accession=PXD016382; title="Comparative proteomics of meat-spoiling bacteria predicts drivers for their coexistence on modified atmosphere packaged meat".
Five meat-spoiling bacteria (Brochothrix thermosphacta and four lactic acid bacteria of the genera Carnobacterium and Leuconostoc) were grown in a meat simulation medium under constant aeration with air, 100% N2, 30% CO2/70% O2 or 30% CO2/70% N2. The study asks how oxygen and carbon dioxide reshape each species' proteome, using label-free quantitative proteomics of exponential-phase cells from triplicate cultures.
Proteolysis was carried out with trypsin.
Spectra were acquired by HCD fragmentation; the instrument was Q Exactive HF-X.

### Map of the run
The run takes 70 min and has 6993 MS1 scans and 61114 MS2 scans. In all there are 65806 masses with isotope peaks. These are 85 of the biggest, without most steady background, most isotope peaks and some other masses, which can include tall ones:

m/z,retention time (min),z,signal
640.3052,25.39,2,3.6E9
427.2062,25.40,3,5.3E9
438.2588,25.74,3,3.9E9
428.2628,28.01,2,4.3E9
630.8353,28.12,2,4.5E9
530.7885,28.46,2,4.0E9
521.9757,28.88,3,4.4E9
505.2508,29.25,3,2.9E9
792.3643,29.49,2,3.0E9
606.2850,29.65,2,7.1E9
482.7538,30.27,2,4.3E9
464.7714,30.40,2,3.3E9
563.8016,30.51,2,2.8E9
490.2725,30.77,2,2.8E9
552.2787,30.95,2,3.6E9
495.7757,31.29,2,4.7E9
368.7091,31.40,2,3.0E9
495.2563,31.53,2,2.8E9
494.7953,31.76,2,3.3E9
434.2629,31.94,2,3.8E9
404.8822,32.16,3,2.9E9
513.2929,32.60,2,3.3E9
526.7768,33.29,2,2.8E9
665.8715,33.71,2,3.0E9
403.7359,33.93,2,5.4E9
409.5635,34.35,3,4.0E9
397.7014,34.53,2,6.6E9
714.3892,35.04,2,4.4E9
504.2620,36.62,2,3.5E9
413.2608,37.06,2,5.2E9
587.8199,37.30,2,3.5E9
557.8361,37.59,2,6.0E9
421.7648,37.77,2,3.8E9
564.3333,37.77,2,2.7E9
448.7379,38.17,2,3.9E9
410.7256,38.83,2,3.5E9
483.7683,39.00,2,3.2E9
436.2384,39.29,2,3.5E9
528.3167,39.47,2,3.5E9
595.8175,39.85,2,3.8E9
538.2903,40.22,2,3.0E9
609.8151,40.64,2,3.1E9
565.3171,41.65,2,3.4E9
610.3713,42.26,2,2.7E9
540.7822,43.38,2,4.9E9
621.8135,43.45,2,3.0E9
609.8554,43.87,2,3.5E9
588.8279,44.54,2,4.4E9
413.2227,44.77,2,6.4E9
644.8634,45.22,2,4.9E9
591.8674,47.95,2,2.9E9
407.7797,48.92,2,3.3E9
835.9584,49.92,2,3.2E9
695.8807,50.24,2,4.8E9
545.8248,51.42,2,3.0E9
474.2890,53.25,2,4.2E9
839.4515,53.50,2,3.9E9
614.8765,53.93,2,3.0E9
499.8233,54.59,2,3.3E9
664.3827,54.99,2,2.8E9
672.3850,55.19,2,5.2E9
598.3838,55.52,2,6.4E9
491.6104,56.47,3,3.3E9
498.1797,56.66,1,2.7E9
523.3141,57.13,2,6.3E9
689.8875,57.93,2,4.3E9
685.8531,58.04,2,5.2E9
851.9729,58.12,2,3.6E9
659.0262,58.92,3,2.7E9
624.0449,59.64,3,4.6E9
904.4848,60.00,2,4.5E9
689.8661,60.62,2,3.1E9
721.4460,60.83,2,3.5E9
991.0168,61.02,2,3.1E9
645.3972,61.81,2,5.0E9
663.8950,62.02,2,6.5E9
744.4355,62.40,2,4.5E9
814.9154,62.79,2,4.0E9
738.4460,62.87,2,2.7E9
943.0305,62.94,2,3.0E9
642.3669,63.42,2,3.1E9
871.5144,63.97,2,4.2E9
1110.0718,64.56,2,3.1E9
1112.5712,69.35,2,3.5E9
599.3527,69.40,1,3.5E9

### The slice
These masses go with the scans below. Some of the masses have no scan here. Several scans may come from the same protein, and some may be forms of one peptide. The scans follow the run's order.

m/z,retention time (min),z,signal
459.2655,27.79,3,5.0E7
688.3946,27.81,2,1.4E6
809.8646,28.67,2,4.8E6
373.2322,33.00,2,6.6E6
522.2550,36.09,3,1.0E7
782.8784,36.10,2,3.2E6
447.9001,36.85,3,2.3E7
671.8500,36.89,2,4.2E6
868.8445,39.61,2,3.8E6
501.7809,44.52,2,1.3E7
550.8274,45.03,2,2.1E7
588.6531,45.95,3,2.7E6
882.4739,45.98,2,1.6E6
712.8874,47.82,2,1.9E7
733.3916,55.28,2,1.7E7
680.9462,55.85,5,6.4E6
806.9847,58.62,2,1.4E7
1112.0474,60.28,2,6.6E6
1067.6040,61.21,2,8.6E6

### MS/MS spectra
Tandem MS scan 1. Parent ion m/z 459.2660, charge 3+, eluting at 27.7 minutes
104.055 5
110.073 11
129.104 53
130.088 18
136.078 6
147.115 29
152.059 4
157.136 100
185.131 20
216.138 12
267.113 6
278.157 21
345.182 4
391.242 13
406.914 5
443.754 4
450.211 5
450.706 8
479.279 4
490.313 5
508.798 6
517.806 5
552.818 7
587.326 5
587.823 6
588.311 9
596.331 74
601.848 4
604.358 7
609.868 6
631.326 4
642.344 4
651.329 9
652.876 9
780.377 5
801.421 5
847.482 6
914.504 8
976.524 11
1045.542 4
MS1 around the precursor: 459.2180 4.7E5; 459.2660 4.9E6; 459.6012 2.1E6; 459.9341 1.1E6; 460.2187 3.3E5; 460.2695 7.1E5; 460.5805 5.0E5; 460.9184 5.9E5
Assignments: a2 157.136; y10²⁺ 596.331; y1-H2O 129.104; y1 147.115; y2 278.157; b2 185.131; y1-NH3 130.088; y3 391.242; int(SK) 216.138; y8 976.524; y11²⁺ 652.876; y5 604.358; y9²⁺ 552.818; y7 847.482; y10-NH3²⁺ 587.823; y4 490.313; imm(M) 104.055; y5-NH3 587.326; int(SKE) 345.182
Proposed peptides:
1) AISKEDKNVIMK [0.99]
From: Small ribosomal subunit protein uS15 (rpsO, A0A2R8A0S9)

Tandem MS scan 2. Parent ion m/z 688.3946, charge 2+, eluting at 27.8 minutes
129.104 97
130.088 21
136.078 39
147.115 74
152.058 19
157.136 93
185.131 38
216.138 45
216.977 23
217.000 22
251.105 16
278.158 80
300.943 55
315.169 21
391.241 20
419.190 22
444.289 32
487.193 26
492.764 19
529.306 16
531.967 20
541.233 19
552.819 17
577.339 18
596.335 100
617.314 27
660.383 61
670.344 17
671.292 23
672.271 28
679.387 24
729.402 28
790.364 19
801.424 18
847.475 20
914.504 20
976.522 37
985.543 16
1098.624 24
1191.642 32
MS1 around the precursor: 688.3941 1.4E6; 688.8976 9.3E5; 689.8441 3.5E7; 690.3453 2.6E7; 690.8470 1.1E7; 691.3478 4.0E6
The same neutral mass as scan 1, in a different charge state and at about the same time. Recurring here: scan 1's b2, y1, y2, y3, y7, y8, y9²⁺ and y10²⁺.
Assignments: y10²⁺ 596.335; y1-H2O 129.104; a2 157.136; y2 278.158; y1 147.115; int(SK) 216.138; b2 185.131; y8 976.522; y10 1191.642; precursor-H2O²⁺ 679.387; b10 1098.624; y1-NH3 130.088; y3 391.241; y7 847.475; y9²⁺ 552.819; b5 529.306; b9 985.543
Proposed peptides:
1) AISKEDKNVIMK [0.99]
From: Small ribosomal subunit protein uS15 (rpsO, A0A2R8A0S9)

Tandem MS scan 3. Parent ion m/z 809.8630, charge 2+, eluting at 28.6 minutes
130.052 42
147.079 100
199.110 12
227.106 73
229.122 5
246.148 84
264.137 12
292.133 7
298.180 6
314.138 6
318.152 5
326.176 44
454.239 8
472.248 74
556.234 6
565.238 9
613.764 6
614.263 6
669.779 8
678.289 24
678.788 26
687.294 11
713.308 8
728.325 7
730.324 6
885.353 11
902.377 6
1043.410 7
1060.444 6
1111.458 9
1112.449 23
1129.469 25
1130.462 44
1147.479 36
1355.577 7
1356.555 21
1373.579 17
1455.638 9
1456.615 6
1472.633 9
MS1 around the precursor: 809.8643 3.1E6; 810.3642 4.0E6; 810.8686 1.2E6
Assignments: y1 147.079; y2 246.148; y4 472.248; int(PE) 227.106; int(PEV) 326.176; b11-NH3 1130.462; y1-NH3 130.052; b11 1147.479; b13-H2O²⁺ iso1 678.788; b11-H2O 1129.469; b13-H2O²⁺ 678.289; b13-NH3 1356.555; b13 1373.579; int(PE-CO) 199.110; a2 264.137; b8-NH3 885.353; b13²⁺ 687.294; b11-H2O²⁺ 565.238; y4-H2O 454.239; b13-H2O 1355.577; b2 292.133; b6 730.324; b12-NH3²⁺ 614.263; b10 1060.444; int(SPE) 314.138; b8 902.377; b12-H2O²⁺ 613.764; y2-NH3 229.122
Proposed peptides:
1) QYATHEGDTGSPEVQ [0.99]
From: Small ribosomal subunit protein uS15 (rpsO, A0A2R8A0S9)

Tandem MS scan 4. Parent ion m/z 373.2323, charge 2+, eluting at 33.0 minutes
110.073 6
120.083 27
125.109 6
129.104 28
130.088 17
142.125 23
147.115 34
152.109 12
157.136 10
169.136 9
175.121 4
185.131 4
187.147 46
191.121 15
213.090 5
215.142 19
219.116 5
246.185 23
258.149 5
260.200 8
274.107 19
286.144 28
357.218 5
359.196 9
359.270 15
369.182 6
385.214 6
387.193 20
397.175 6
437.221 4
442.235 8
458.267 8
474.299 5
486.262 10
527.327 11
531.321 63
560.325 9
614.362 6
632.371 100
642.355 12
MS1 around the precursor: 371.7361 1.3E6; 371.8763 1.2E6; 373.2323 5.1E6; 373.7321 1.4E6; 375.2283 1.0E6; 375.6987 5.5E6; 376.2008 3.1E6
Assignments: y6 632.371; y5 531.321; a2 187.147; y1 147.115; y1-H2O 129.104; int(GDI) 286.144; y2 246.185; b4 387.193; int(TGD) 274.107; b2 215.142; y1-NH3 130.088; y3 359.270; a4 359.196; int(GDIV) 385.214; b4-H2O 369.182; y6-H2O 614.362; y4 474.299
Proposed peptides:
1) LTGDIVK [0.70]
2) LTGDLVK [0.25]
From: Dihydroorotate dehydrogenase B (NAD(+)), electron transfer subunit (pyrK, A0A7Z8G3T3)

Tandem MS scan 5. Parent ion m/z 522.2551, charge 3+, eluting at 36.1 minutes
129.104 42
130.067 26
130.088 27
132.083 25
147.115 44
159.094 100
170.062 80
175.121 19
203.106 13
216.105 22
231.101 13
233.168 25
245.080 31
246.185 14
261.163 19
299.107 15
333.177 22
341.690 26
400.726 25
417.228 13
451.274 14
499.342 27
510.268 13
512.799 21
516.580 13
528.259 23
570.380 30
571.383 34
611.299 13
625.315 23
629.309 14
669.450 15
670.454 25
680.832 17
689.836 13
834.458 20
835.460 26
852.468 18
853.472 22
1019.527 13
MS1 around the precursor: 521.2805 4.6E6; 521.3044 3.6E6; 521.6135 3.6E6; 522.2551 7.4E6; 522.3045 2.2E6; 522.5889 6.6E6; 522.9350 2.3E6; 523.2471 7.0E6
Assignments: imm(W) 159.094; y1 147.115; y1-H2O 129.104; y1-NH3 130.088; y6-NH3²⁺ 400.726; y10²⁺ 625.315; y11-H2O²⁺ 680.832; y2 246.185; y8 1019.527; y8²⁺ 510.268; y11²⁺ 689.836; precursor-NH3³⁺ 516.580
Proposed peptides:
1) WETESDQKEWVK [0.90]
From: ABM domain-containing protein (CKN69_03030, A0A2R8A4G2)

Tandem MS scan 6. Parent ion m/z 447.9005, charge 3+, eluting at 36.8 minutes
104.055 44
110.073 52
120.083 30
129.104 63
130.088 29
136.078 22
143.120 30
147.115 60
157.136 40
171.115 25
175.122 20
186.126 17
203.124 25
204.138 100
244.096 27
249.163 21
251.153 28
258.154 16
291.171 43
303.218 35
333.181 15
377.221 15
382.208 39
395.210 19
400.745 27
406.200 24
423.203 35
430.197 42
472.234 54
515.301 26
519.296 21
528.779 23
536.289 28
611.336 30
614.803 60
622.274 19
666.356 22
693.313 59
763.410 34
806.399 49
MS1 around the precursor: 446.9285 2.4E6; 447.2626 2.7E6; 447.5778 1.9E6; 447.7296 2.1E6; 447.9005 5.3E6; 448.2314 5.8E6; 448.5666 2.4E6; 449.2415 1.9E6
Assignments: y1-H2O 129.104; y12²⁺ 614.803; y1 147.115; y7 693.313; y9²⁺ 472.234; imm(H) 110.073; y8 806.399; y3 291.171; int(GDIH) 423.203; a2 143.120; y1-NH3 130.088; int(IH) 251.153; b5 536.289; b2 171.115; y4 406.200; y10²⁺ 528.779; y6 622.274
Proposed peptides:
1) LGDIHLATDDGSK [0.99]
From: Dihydroorotate dehydrogenase B (NAD(+)), electron transfer subunit (pyrK, A0A7Z8G3T3)

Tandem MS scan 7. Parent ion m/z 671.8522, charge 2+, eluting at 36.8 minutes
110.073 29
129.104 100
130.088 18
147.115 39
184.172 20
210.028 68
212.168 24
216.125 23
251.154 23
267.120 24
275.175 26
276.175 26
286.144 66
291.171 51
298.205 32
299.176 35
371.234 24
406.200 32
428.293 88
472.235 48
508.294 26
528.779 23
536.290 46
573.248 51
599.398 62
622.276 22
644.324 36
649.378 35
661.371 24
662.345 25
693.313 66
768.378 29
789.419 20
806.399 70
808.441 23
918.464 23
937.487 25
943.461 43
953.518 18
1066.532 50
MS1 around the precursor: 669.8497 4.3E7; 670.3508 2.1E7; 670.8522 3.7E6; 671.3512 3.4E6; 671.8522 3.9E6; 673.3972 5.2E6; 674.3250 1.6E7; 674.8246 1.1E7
Assignments: y1-H2O 129.104; y8 806.399; b3 286.144; y7 693.313; y3 291.171; y9²⁺ 472.235; b5 536.290; y9 943.461; y1 147.115; b6 649.378; y4 406.200; imm(H) 110.073; a5 508.294; precursor-H2O²⁺ 662.345; int(IH) 251.154; y10²⁺ 528.779; y6 622.276; y1-NH3 130.088
Proposed peptides:
1) LGDIHLATDDGSK isolated at M+1 [0.90]
From: Dihydroorotate dehydrogenase B (NAD(+)), electron transfer subunit (pyrK, A0A7Z8G3T3)

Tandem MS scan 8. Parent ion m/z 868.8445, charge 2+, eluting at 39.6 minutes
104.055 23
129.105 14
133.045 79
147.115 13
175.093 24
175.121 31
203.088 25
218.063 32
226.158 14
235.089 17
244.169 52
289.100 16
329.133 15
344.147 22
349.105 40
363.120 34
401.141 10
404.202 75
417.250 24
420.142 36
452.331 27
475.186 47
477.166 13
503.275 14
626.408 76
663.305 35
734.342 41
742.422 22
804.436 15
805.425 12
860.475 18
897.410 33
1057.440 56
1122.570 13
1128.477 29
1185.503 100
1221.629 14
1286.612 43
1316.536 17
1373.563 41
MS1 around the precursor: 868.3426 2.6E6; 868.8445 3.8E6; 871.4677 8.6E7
Assignments: y10 1185.503; imm(C(cam)) 133.045; y3 404.202; y8 1057.440; y2 244.169; y6 734.342; y12 1373.563; int(C(cam)GM) 349.105; b4 420.142; y5 663.305; b3 363.120; y7 897.410; int(C(cam)G) 218.063; y9 1128.477; b2 203.088; a2 175.093; imm(M) 104.055; y11 1316.536; int(AC(cam)G) 289.100; y2-H2O 226.158; y4 503.275; y1-H2O 129.105; y1 147.115
Proposed peptides:
1) MAC(cam)GMGAC(cam)YAC(cam)VC(cam)PK isolated at M+1 [0.99]
From: Dihydroorotate dehydrogenase B (NAD(+)), electron transfer subunit (pyrK, A0A7Z8G3T3)

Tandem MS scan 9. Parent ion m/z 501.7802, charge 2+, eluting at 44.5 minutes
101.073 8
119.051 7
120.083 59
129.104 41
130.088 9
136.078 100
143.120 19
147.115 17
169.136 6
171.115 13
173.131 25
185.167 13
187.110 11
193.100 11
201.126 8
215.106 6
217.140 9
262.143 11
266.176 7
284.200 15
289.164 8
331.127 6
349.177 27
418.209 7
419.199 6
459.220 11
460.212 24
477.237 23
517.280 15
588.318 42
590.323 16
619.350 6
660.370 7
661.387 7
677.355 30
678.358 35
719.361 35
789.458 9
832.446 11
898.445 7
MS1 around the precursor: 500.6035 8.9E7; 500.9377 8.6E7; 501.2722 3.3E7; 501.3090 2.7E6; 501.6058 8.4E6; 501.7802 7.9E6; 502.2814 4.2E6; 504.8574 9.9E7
Assignments: y5 588.318; y6 719.361; a2 143.120; y4 517.280; b3 284.200; b2 171.115; y7 832.446; y2 289.164; y3 418.209
Proposed peptides:
1) GLLMAVENR [0.99]
From: Dihydroorotate dehydrogenase B (NAD(+)), electron transfer subunit (pyrK, A0A7Z8G3T3)

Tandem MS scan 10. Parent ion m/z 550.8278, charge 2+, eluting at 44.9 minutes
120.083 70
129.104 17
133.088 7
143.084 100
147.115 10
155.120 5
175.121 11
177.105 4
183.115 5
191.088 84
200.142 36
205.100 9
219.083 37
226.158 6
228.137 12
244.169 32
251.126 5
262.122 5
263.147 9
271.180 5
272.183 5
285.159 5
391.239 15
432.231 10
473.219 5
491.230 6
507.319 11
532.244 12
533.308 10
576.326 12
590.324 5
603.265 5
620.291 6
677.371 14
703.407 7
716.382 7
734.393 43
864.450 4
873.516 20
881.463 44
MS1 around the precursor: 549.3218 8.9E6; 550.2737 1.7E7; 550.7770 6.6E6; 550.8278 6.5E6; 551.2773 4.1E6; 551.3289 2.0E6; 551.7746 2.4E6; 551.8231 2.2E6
Assignments: a2 200.142; y8 873.516; y1-H2O 129.104; b2 228.137; y1 147.115; y6 703.407; b3 285.159; y5 590.324
Proposed peptides:
1) NIGIISNEIK [0.90]
From: ABM domain-containing protein (CKN69_03030, A0A2R8A4G2)

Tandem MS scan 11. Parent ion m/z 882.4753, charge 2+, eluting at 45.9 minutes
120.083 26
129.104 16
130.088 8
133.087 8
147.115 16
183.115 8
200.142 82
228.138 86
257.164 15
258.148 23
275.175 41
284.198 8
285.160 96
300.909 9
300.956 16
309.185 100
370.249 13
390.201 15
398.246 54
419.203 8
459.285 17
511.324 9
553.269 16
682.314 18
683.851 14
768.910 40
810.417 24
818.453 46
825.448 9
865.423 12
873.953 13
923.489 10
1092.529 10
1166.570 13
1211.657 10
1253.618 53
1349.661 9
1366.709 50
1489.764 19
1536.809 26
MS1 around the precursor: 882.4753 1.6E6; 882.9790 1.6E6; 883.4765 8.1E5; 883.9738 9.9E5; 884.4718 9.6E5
Compared with scan 10, this peptide measures about 663.29 Da heavier. Recurring here: scan 10's b2, b3 and y1. Moved by the same mass: scan 10's y5 to 1253.618 (y10 here), y6 to 1366.709 (y11 here), y8 to 1536.809 (y13 here).
Assignments: b3 285.160; b2 228.138; a2 200.142; b4 398.246; y10 1253.618; y11 1366.709; y2 275.175; y13²⁺ 768.910; y13 1536.809; y6 810.417; y2-NH3 258.148; b13 1489.764; y5 682.314; y1-H2O 129.104; y4 553.269; y1 147.115; a3 257.164; y3 390.201; y11²⁺ 683.851; a4 370.249; y9 1166.570; precursor-NH3²⁺ 873.953; y7 923.489; b5 511.324; y14²⁺ 825.448; y11-NH3 1349.661; y1-NH3 130.088; int(IGI) 284.198
Proposed peptides:
1) NIGIISNEIKEYDQK [0.99]
From: ABM domain-containing protein (CKN69_03030, A0A2R8A4G2)

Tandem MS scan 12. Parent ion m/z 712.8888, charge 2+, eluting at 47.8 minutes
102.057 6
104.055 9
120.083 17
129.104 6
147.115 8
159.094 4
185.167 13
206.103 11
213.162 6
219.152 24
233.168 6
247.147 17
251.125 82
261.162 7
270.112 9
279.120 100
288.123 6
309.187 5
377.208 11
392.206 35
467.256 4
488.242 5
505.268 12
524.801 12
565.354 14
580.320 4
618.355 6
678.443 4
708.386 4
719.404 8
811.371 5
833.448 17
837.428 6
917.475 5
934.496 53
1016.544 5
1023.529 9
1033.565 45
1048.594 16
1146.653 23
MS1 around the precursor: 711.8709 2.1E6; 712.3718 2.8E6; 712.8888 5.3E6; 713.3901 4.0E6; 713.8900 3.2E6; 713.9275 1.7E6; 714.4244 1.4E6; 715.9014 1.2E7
Assignments: b2 279.120; a2 251.125; y8 934.496; y9 1033.565; b3 392.206; y10 1146.653; imm(F) 120.083; y7 833.448; int(IV-CO) 185.167; y4 505.268; y3 377.208; imm(M) 104.055; y1 147.115; y6 719.404; int(FI) 261.162; y5 618.355; int(IV) 213.162; y1-H2O 129.104; int(FI-CO) 233.168; imm(E) 102.057; y4-NH3 488.242; y8-NH3 917.475; y9-NH3 1016.544
Proposed peptides:
1) MFIVTNTIQTEK [0.99]
From: ABM domain-containing protein (CKN69_03030, A0A2R8A4G2)

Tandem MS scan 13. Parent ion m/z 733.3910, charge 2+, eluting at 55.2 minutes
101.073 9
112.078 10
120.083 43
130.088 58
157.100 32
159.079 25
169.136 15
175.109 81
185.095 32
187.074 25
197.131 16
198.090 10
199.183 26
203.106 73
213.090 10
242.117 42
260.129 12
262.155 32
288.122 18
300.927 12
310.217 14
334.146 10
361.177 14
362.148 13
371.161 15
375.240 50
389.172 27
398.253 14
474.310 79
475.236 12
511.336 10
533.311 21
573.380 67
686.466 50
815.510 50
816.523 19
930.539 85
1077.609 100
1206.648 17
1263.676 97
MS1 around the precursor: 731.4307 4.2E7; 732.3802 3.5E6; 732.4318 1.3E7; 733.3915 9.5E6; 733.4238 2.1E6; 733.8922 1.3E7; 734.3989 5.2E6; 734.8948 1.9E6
Assignments: y9 1077.609; y11 1263.676; y8 930.539; a2 175.109; y4 474.310; b2 203.106; y5 573.380; y6 686.466; y3 375.240; y7 815.510; imm(F) 120.083; b3-H2O 242.117; b2-H2O 185.095; y2 262.155; b4 389.172; int(TG) 159.079; int(GE) 187.074; int(TGE) 288.122; y10 1206.648; b4-H2O 371.161; a4 361.177; b3 260.129; int(GEF) 334.146
Proposed peptides:
1) TTGEFDELVVLSR [0.99]
From: ABM domain-containing protein (CKN69_03030, A0A2R8A4G2)

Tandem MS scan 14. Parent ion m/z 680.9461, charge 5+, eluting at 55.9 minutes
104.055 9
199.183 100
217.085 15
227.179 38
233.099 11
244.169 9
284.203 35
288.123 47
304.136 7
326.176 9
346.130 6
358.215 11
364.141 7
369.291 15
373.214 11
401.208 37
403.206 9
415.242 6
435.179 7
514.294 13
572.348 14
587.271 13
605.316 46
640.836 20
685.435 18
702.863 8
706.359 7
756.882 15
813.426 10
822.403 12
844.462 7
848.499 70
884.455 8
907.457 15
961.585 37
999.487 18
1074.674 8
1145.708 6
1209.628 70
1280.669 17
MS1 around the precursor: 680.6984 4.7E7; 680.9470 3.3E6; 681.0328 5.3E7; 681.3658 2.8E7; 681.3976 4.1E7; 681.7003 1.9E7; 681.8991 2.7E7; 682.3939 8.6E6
Assignments: y12²⁺ 702.863; y15²⁺ 844.462
Proposed peptides:
1) QYATHEGDTGSPEVQIAVLTAEINHLNEHAR [0.60]
From: Small ribosomal subunit protein uS15 (rpsO, A0A2R8A0S9), if the peptide is right

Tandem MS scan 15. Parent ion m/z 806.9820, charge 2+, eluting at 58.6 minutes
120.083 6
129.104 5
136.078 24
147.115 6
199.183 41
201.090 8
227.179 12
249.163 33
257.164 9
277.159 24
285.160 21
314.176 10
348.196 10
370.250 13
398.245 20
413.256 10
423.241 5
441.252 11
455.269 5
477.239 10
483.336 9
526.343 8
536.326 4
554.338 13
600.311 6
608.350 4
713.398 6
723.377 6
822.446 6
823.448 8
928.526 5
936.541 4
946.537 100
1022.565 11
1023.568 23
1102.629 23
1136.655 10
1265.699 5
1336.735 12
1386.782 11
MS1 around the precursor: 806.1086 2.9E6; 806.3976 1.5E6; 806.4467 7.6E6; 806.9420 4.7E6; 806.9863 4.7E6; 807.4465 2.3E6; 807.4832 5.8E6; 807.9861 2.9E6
Assignments: y8 946.537; a2 199.183; int(LY-CO) 249.163; imm(Y) 136.078; int(LY) 277.159; y10 1102.629; int(IGGG) 285.160; b5 398.245; a5 370.250; b2 227.179; y14 1386.782; int(PPLYE) 600.311; y1 147.115; int(PPLYEL) 713.398; y1-H2O 129.104; y8-H2O 928.526
Proposed peptides:
1) IIGGGIGVPPLYELSK [0.90]
From: Dihydroorotate dehydrogenase B (NAD(+)), electron transfer subunit (pyrK, A0A7Z8G3T3)

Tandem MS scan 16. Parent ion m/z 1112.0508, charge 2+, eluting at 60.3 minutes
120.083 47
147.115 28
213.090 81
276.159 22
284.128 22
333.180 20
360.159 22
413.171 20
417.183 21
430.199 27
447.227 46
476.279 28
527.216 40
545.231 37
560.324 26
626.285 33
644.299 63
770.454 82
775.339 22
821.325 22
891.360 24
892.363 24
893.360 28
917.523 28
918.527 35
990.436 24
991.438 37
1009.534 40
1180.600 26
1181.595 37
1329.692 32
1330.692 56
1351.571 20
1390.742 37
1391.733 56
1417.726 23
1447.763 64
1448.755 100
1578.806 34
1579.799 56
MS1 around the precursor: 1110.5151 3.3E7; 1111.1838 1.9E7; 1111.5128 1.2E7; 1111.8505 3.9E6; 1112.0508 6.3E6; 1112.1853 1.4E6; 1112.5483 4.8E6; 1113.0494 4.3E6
Assignments: y14 iso1 1448.755; y14 1447.763; b7 644.299; y15 iso1 1579.799; imm(F) 120.083; y9 1009.534; b6-H2O 527.216; y11 iso1 1181.595; y13 1390.742; b6 545.231; y15 1578.806; b7-H2O 626.285; y4 476.279; y1 147.115; b5 430.199; y11 1180.600; y2 276.159; b8 775.339
Proposed peptides:
1) GGDSLDVMGPLGNGFSLETVEK isolated at M+1 [0.70]
2) GGDSLDVMGPLGN(deam)GFSLETVEK [0.20]
From: Dihydroorotate dehydrogenase B (NAD(+)), electron transfer subunit (pyrK, A0A7Z8G3T3)

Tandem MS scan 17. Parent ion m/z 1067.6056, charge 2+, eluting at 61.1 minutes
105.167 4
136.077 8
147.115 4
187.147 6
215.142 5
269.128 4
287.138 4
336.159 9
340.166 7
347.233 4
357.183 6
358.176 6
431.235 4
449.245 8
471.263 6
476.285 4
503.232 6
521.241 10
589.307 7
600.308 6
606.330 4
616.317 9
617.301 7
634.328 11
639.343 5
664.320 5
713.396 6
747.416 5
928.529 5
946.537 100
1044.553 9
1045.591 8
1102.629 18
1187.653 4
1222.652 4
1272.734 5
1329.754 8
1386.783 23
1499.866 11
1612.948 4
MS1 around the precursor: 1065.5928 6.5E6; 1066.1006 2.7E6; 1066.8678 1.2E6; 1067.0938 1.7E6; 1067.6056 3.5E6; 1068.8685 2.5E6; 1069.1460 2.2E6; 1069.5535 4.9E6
Assignments: y8 946.537; y14 1386.783; y10 1102.629; y15 1499.866; b6 634.328; b5 521.241; int(TAY) 336.159; b6-H2O 616.317; imm(Y) 136.077; int(TAYI) 449.245; y13 1329.754; b4-H2O 340.166; b6-NH3 617.301; int(PPLYEL) 713.396; int(PPLY) 471.263; int(PPLYE) 600.308; b5-H2O 503.232; b4 358.176; y12 1272.734; y8-H2O 928.529; y5 639.343; b7 747.416; a6 606.330; b3-H2O 269.128; b13 1187.653; b3 287.138; y16 1612.948; y1 147.115; y3 347.233
Proposed peptides:
1) GQTAYIIGGGIGVPPLYELSK isolated at M+1 [0.99]
From: Dihydroorotate dehydrogenase B (NAD(+)), electron transfer subunit (pyrK, A0A7Z8G3T3)

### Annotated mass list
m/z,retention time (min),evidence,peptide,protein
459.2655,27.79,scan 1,AISKEDKNVIMK,rpsO
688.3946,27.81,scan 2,AISKEDKNVIMK,rpsO
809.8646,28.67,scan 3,QYATHEGDTGSPEVQ,rpsO
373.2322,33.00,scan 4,LTGDIVK (I or L uncertain),pyrK
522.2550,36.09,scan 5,WETESDQKEWVK,ABM domain-containing protein (A0A2R8A4G2)
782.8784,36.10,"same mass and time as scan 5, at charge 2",WETESDQKEWVK,ABM domain-containing protein (A0A2R8A4G2)
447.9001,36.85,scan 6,LGDIHLATDDGSK,pyrK
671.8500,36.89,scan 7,LGDIHLATDDGSK isolated at M+1,pyrK
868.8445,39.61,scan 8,MAC(cam)GMGAC(cam)YAC(cam)VC(cam)PK isolated at M+1,pyrK
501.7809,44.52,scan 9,GLLMAVENR,pyrK
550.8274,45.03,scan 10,NIGIISNEIK,ABM domain-containing protein (A0A2R8A4G2)
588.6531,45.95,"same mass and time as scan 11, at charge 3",NIGIISNEIKEYDQK,ABM domain-containing protein (A0A2R8A4G2)
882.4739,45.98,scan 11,NIGIISNEIKEYDQK,ABM domain-containing protein (A0A2R8A4G2)
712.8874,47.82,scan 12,MFIVTNTIQTEK,ABM domain-containing protein (A0A2R8A4G2)
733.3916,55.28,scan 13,TTGEFDELVVLSR,ABM domain-containing protein (A0A2R8A4G2)
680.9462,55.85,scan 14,QYATHEGDTGSPEVQIAVLTAEINHLNEHAR (uncertain),"rpsO, if the peptide is right"
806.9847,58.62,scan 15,IIGGGIGVPPLYELSK,pyrK
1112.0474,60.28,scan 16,GGDSLDVMGPLGNGFSLETVEK isolated at M+1 (uncertain),pyrK
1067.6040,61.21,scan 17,GQTAYIIGGGIGVPPLYELSK isolated at M+1,pyrK

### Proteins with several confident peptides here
- Scans 1, 2 and 3: 2 peptides of Small ribosomal subunit protein uS15 (rpsO, A0A2R8A0S9). These scans cover residues 2-28 of its 89 residues. Scan 14 may belong here too.
- Scans 4, 6, 7, 8, 9, 15, 16 and 17: 7 peptides of Dihydroorotate dehydrogenase B (NAD(+)), electron transfer subunit (pyrK, A0A7Z8G3T3). These scans cover residues 23-29, 84-126, 156-168, 195-203 and 217-231 of its 257 residues.
- Scans 5, 10, 11, 12 and 13: 5 peptides of ABM domain-containing protein (CKN69_03030, A0A2R8A4G2). These scans cover residues 1-12, 46-70 and 91-105 of its 108 residues.